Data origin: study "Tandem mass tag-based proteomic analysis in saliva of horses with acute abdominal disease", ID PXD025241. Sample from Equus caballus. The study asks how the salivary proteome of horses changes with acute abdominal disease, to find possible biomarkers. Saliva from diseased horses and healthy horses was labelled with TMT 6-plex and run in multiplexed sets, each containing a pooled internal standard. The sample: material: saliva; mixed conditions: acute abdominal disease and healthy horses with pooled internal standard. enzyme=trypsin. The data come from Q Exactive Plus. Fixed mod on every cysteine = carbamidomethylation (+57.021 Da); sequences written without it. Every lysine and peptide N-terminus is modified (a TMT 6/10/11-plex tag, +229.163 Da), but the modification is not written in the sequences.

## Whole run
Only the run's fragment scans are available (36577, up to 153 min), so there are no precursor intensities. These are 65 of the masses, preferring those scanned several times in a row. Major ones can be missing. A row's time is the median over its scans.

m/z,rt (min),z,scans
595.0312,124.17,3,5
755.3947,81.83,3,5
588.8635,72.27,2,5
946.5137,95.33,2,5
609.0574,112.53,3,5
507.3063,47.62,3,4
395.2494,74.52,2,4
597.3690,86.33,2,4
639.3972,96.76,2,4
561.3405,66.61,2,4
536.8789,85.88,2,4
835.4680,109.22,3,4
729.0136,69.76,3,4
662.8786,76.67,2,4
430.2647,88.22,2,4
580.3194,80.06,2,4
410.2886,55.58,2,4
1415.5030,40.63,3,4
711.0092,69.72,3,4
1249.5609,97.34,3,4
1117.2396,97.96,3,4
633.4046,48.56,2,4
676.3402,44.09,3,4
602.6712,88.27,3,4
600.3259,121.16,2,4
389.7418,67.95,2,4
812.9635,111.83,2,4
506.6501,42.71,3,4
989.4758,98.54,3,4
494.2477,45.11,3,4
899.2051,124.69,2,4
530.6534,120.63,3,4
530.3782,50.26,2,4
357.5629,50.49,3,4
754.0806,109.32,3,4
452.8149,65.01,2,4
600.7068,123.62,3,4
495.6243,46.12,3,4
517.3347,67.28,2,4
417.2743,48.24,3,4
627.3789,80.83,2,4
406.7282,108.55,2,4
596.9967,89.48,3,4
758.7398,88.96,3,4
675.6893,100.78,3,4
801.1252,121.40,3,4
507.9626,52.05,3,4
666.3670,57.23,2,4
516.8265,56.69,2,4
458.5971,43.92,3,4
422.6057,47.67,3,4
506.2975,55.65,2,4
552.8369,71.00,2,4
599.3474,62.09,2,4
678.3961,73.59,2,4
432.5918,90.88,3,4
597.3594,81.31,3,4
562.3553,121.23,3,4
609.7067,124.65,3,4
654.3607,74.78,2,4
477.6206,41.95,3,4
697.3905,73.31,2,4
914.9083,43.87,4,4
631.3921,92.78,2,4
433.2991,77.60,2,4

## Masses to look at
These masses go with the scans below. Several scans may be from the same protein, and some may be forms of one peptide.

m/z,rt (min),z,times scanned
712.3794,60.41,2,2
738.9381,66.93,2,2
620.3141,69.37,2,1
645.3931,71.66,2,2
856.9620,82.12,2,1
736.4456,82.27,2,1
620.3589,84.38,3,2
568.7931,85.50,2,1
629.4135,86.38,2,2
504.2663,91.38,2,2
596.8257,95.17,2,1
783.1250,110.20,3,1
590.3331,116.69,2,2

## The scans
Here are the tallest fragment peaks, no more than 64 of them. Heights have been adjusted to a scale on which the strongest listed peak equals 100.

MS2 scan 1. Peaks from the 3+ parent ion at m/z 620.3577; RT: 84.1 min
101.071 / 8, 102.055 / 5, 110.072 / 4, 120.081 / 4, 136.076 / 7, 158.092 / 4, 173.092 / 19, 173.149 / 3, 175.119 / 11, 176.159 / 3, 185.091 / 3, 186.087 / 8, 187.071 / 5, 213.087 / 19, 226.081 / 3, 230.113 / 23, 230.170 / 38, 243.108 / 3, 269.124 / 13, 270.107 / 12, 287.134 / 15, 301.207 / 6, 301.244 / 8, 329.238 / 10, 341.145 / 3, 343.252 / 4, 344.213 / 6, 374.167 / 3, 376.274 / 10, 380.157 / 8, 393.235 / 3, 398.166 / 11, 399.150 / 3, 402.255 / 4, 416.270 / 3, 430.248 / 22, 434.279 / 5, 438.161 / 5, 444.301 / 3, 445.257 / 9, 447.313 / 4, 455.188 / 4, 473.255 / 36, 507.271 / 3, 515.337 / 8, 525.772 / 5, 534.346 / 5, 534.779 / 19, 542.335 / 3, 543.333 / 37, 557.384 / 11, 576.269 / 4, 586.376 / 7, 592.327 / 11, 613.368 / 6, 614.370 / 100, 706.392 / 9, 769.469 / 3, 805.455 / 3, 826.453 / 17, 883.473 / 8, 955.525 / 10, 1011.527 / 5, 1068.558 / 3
Fragment assignments: y1 +K (376.274); y2 +A (447.313); y3 +S (534.346); y5 +GD (706.392); y6 +V (805.455); b2 +TI (444.301); b3 +L (557.384); b5 +PD (769.469); b7 +GE (955.525); E immonium (102.055); intact tag (230.170)
Matches:
1. TILPDGEVVGDSAK - probable, 85%
Protein: Alpha-2-macroglobulin (A2M, F6RI47)

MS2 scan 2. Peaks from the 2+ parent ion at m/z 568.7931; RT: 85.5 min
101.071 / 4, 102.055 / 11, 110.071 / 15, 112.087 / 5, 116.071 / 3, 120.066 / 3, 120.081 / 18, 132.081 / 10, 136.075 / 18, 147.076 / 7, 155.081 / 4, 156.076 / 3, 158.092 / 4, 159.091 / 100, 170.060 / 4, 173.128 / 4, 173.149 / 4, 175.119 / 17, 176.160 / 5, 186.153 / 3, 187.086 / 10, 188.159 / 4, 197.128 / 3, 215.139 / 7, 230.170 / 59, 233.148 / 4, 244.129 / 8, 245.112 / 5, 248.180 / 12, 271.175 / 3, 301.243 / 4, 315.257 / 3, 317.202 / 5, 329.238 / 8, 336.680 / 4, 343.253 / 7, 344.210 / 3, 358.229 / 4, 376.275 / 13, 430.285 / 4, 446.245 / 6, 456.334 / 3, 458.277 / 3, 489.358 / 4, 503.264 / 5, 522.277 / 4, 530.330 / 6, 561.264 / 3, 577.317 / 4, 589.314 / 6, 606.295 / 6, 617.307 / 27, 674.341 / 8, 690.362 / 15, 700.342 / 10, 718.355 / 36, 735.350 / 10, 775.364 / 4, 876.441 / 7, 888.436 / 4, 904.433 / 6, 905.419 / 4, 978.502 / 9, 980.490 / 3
Fragment assignments: y1 +T (120.066); y2 +L (233.148); b1 +S (317.202); b2 +E (446.245); b3 +G (503.264); b4 +N (617.307); b5 +T (718.355); b6 +W (904.433); y1-18 (102.055); y2-18 (215.139); b5-18 (700.342); a4 (589.314); a5 (690.362); a6 (876.441); W immonium (159.091); intact tag (230.170)
Matches:
1. SEGNTWLT - confident, 99%
Protein: Alpha-2-macroglobulin (A2M, F6RI47)

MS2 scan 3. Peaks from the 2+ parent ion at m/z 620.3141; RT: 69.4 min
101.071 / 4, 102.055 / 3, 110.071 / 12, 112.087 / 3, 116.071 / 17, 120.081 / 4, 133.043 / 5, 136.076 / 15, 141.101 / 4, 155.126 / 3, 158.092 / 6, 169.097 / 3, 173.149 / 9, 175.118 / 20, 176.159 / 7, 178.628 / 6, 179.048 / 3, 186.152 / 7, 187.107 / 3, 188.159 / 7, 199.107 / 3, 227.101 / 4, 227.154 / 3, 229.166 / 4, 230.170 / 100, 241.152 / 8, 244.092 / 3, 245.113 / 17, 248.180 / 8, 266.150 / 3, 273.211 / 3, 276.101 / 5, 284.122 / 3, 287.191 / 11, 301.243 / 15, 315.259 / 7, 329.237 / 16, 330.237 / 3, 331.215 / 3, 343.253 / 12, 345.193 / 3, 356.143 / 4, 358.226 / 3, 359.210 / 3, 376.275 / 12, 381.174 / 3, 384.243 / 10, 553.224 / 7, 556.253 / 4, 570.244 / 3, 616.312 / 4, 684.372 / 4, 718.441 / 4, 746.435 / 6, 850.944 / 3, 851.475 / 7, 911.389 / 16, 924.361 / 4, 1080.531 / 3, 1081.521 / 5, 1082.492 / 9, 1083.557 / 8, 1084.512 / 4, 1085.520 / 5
Fragment assignments: y1 +R (175.118); y4 +YSM (556.253); y7 +PEE (911.389); b1 +V (329.237); b4 +PEE (684.372); y1-17 (158.092); a1 (301.243); E immonium (102.055); R-17 immonium (112.087); Y immonium (136.076); intact tag (230.170)
Matches:
1. VPEEYSMR - unlikely, 35%
Protein: Alpha-2-macroglobulin (A2M, F6RI47), if the peptide is right

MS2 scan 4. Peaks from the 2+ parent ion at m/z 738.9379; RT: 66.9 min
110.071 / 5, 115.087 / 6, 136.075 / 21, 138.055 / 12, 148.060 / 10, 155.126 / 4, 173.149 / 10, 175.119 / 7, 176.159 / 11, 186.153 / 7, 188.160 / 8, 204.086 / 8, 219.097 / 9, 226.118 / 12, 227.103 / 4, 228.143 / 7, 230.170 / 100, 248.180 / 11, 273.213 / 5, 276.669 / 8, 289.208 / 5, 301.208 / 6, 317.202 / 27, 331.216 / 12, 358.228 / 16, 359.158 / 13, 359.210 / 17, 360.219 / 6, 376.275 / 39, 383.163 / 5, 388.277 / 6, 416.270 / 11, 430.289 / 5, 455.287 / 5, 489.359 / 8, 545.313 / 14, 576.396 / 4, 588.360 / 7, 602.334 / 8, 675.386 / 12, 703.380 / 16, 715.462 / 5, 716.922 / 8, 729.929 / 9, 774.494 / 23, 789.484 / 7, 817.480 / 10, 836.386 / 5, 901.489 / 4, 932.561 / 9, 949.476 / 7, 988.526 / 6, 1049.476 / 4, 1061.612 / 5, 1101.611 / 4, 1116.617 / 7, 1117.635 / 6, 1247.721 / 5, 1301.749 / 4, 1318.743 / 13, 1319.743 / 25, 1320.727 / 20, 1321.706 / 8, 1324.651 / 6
Fragment assignments: y1 +K (376.275); y2 +L (489.359); y3 +S (576.396); y6 +DQL (932.561); b1 +E (359.210); b3 +VS (545.313); b6 +DQL (901.489); b7 +S (988.526); b8 +L (1101.611); a1 (331.216); a2 (430.289); p-18(2+) (729.929); intact tag (230.170)
Matches:
1. EVSDQLSLK - confident, 98%
Protein: Alpha-2-macroglobulin (A2M, F6RI47)

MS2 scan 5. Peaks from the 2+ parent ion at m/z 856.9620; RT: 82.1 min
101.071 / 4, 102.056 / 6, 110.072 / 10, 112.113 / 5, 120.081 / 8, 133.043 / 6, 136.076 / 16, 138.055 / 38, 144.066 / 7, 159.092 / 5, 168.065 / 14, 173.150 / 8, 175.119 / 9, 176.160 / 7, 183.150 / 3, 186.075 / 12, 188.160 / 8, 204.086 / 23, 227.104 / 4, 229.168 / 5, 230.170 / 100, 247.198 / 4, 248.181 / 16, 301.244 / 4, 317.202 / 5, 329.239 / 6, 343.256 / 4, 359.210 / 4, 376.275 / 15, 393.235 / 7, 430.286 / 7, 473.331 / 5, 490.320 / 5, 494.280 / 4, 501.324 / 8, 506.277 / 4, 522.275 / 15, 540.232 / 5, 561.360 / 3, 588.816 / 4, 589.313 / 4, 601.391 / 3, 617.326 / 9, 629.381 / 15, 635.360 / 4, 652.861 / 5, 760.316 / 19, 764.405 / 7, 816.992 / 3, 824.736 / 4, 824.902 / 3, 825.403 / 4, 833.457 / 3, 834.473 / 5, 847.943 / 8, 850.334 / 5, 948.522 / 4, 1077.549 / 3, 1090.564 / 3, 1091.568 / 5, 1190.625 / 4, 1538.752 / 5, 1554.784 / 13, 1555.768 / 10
Fragment assignments: y1 +K (376.275); y2 +N (490.320); y3 +A (561.360); y5 +CL (834.473); y6 +N (948.522); y7 +E (1077.549); y8 +I (1190.625); b1 +Y (393.235); b2 +E (522.275); b3 +I (635.360); b4 +E (764.405); a2 (494.280); p-17(2+) (847.943); E immonium (102.056); C(cam) immonium (133.043); Y immonium (136.076); intact tag (230.170)
Matches:
1. YEIENCLANK as its M+1 isotope - confident, 99%
Protein: Alpha-2-macroglobulin (A2M, F6RI47)

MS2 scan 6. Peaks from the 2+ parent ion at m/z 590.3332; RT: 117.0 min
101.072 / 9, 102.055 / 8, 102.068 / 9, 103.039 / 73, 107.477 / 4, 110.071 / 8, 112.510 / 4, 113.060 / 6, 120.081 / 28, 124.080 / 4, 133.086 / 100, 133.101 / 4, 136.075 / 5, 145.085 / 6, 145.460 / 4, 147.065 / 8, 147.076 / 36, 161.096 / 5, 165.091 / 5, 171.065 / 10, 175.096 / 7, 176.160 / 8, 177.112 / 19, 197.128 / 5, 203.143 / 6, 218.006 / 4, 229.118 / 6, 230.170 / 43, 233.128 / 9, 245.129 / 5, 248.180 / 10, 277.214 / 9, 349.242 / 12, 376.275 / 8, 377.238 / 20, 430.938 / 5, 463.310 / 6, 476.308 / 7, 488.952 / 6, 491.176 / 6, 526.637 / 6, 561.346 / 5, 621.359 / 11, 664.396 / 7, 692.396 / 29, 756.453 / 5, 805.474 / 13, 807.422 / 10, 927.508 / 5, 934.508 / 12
Fragment assignments: y1 +Q (147.076); b1 +F (377.238); b3 +PF (621.359); b4 +A (692.396); b5 +L (805.474); y2-17 (229.118); a1 (349.242); a4 (664.396); Q immonium (101.072); E immonium (102.055); F immonium (120.081); intact tag (230.170)
Matches:
1. FPFALEVQ - confident, 99%
Protein: Alpha-2-macroglobulin (A2M, F6RI47)

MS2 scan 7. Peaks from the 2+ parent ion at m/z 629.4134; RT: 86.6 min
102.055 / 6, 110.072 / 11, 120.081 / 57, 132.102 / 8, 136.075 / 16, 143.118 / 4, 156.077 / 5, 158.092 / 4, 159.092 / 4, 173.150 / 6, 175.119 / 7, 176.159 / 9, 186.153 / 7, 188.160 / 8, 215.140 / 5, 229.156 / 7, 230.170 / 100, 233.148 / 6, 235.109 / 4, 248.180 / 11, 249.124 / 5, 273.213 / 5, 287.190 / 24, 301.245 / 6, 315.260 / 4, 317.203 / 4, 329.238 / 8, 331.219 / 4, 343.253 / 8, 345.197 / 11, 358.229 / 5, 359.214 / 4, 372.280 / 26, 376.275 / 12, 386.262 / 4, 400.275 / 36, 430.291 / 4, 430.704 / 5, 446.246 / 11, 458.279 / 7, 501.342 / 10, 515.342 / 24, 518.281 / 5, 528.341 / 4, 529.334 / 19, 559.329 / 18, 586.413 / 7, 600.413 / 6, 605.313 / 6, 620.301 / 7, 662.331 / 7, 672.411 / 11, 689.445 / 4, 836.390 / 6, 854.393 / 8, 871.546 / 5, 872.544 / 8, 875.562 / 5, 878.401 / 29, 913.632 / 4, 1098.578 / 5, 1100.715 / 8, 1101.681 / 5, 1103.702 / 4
Fragment assignments: y1 +L (132.102); y2 +P (229.156); y3 +K (586.413); y6 +TII (913.632); b1 +D (345.197); b2 +T (446.246); b3 +I (559.329); b4 +I (672.411); b5(2+) +K (515.342); a1 (317.203); intact tag (230.170)
Matches:
1. DTIIKPL - confident, 98%
Protein: Alpha-2-macroglobulin (A2M, F6RI47)

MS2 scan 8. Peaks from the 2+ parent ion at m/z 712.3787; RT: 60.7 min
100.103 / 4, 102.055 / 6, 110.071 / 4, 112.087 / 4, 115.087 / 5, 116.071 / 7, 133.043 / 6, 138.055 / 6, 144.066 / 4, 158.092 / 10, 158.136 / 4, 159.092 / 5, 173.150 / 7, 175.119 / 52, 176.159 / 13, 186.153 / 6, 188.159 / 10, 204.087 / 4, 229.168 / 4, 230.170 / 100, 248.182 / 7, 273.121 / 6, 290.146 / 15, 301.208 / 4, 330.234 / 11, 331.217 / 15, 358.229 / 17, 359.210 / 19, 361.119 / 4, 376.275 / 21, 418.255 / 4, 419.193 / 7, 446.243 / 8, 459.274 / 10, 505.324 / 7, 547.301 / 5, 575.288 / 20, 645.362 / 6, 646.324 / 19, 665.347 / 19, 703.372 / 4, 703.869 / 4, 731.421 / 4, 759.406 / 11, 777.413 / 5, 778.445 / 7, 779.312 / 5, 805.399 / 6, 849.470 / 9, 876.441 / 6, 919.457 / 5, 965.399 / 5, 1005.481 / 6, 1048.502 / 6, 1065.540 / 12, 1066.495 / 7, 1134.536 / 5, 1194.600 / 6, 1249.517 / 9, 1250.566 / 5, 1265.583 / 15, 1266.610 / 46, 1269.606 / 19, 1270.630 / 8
Fragment assignments: y1 +K (376.275); y2 +E (505.324); y3 +C (665.347); y4 +I (778.445); y5 +A (849.470); y7 +SE (1065.540); b1 +E (359.210); b2 +S (446.243); b3 +E (575.288); b4 +A (646.324); b5 +I (759.406); b6 +C (919.457); b7 +E (1048.502); a1 (331.217); a2 (418.255); a3 (547.301); p-18(2+) (703.372); p-17(2+) (703.869); E immonium (102.055); C(cam) immonium (133.043); intact tag (230.170)
Matches:
1. ESEAICEK - confident, 99%
Protein: Alpha-2-macroglobulin (A2M, F6RI47)

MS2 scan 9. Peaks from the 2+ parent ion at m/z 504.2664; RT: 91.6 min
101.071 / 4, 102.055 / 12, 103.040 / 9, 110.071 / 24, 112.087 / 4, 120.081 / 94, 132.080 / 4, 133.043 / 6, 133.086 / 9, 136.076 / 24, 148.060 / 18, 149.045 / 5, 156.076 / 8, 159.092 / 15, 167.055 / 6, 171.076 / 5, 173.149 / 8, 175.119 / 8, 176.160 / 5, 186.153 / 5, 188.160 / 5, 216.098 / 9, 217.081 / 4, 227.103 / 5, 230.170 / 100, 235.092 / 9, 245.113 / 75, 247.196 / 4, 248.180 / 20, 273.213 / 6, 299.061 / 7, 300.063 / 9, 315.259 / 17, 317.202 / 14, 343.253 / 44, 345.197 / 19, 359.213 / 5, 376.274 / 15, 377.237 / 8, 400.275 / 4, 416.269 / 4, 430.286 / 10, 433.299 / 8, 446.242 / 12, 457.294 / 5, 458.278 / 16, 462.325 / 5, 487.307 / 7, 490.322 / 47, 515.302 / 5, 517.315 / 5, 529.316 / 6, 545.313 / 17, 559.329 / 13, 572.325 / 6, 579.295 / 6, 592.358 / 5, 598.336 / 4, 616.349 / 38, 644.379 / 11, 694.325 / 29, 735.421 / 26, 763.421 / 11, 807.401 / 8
Fragment assignments: y1 +E (148.060); y2 +P (245.113); b1 +D (345.197); b2 +L (458.278); b3 +T (559.329); b4 +G (616.349); b5 +F (763.421); y2-18 (227.103); b4-18 (598.336); a1 (317.202); a2 (430.286); a5 (735.421); E immonium (102.055); F immonium (120.081); intact tag (230.170)
Matches:
1. DLTGFPE - confident, 98%
Protein: Alpha-2-macroglobulin (A2M, F6RI47)

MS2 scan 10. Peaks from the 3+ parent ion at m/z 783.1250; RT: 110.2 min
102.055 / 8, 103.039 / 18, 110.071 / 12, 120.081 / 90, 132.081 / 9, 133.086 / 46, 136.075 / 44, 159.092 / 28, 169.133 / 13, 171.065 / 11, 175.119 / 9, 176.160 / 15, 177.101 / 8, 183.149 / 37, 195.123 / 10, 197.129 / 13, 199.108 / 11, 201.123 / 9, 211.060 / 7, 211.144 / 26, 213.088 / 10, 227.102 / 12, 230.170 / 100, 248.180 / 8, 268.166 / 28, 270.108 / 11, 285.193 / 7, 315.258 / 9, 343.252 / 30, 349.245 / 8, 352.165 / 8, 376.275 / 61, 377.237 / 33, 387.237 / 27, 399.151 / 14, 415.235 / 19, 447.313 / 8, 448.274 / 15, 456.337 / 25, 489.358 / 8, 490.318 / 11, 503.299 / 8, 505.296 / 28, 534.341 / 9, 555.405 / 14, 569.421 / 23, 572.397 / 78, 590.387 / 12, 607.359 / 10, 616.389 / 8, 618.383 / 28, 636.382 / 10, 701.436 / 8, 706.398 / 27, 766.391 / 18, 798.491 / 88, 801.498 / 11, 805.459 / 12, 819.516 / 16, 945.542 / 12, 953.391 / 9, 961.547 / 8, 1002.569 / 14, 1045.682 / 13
Against scan 1, this peptide measures about 488.30 Da heavier. Shared peaks include scan 1's y1, y2, y3, y5 and y6. Moved by the same mass: scan 1's b3 to 1045.682 (b7 here).
Fragment assignments: y1 +K (376.275); y2 +A (447.313); y3 +S (534.341); y5 +GD (706.398); y6 +V (805.459); b1 +L (343.252); b2 +L (456.337); b3 +V (555.405); b5 +YT (819.516); b7 +IL (1045.682); b5-18 (801.498); a1 (315.258); internal PDG (270.108); internal PDGE (399.151); E immonium (102.055); Y immonium (136.075); intact tag (230.170)
Matches:
1. LLVYTILPDGEVVGDSAK - confident, 99%
Protein: Alpha-2-macroglobulin (A2M, F6RI47)

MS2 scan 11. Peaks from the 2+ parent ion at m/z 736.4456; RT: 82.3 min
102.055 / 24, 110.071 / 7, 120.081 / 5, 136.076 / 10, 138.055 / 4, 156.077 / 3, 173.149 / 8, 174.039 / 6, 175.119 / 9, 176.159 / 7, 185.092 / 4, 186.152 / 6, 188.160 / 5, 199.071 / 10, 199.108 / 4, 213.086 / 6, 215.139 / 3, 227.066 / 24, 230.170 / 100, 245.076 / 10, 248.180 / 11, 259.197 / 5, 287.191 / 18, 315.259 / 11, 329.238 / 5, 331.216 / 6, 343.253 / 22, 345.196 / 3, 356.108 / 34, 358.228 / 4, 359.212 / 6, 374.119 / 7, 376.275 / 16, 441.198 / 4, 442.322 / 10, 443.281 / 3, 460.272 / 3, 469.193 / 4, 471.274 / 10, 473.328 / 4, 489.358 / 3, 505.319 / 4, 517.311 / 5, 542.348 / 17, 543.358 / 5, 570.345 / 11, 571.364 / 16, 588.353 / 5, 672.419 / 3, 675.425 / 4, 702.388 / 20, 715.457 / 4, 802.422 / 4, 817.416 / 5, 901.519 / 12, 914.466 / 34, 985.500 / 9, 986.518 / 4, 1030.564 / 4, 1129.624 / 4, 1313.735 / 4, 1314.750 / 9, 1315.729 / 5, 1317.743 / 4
Fragment assignments: y1 +K (376.275); y2 +E (505.319); y4 +GL (675.425); y6 +PE (901.519); y7 +E (1030.564); y8 +V (1129.624); b1 +L (343.253); b2 +V (442.322); b3 +E (571.364); a1 (315.259); E immonium (102.055); intact tag (230.170)
Matches:
1. LVEPEGLEK - confident, 99%
Protein: Alpha-2-macroglobulin (A2M, F6RI47)

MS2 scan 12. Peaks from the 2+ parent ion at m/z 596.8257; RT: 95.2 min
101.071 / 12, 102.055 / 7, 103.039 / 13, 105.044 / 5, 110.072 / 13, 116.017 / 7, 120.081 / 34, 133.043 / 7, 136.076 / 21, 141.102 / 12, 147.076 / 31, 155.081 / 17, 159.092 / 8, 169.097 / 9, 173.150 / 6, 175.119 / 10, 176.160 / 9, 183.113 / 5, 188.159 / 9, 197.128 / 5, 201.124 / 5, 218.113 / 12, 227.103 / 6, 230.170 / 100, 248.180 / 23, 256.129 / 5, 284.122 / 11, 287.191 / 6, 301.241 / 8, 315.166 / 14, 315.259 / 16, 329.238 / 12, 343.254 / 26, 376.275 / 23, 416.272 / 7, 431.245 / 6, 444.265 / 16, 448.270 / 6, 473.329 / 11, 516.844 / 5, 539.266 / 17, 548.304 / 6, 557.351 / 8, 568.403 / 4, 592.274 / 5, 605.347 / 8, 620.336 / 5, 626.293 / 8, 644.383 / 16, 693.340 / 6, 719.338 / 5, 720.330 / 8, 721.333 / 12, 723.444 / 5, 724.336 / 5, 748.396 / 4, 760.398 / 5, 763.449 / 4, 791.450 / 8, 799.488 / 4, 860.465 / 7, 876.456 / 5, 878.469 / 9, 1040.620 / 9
Fragment assignments: y1 +Q (147.076); y2 +A (218.113); y3 +P (315.166); b1 +V (329.238); b2 +D (444.265); b3 +L (557.351); b4 +S (644.383); b5 +F (791.450); b6-18 (860.465); a1 (301.241); a2 (416.272); internal SPA (256.129); Q immonium (101.071); F immonium (120.081); intact tag (230.170)
Matches:
1. VDLSFSPAQ - confident, 99%
Protein: Alpha-2-macroglobulin (A2M, F6RI47)

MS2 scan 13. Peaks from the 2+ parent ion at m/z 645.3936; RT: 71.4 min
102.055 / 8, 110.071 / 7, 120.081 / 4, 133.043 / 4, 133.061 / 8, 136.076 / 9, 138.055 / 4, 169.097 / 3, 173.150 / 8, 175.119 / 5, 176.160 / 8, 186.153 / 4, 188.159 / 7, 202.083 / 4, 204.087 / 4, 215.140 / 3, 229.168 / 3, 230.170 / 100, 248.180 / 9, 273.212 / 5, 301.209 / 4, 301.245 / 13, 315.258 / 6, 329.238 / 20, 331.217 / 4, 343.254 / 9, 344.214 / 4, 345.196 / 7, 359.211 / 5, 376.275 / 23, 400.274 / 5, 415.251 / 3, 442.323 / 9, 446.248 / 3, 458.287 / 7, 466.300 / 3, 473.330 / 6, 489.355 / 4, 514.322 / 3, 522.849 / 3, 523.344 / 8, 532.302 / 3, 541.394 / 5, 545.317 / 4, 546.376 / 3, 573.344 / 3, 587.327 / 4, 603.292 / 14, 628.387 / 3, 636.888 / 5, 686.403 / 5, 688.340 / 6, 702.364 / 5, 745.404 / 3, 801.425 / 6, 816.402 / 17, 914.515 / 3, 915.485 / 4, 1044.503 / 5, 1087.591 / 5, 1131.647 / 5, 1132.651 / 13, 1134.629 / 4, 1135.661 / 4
Fragment assignments: y1 +K (376.275); y2 +L (489.355); b1 +D (345.196); b2 +T (446.248); b4 +QN (688.340); b5 +L (801.425); b6 +L (914.515); p-17(2+) (636.888); intact tag (230.170)
Matches:
1. DTQNLLK - likely, 70%
Protein: Alpha-2-macroglobulin (A2M, F6RI47), if the peptide is right

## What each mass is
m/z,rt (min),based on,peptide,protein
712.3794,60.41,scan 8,ESEAICEK,A2M
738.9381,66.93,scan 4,EVSDQLSLK,A2M
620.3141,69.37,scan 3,VPEEYSMR (only a guess),"A2M, if the peptide is right"
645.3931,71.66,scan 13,DTQNLLK (uncertain),"A2M, if the peptide is right"
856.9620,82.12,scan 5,YEIENCLANK as its M+1 isotope,A2M
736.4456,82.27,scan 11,LVEPEGLEK,A2M
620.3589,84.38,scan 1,TILPDGEVVGDSAK,A2M
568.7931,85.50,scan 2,SEGNTWLT,A2M
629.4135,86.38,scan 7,DTIIKPL,A2M
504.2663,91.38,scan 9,DLTGFPE,A2M
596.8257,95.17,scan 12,VDLSFSPAQ,A2M
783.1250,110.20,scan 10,LLVYTILPDGEVVGDSAK,A2M
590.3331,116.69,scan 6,FPFALEVQ,A2M

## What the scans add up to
- Scans 1, 2, 4, 5, 6, 7, 8, 9, 10, 11 and 12: 11 peptides of Alpha-2-macroglobulin (A2M, F6RI47). These scans cover residues 282-289, 540-576, 626-632, 900-915, 929-937, 1038-1045 and 1341-1348 of its 1476 residues. Scans 3 and 13 may belong here too.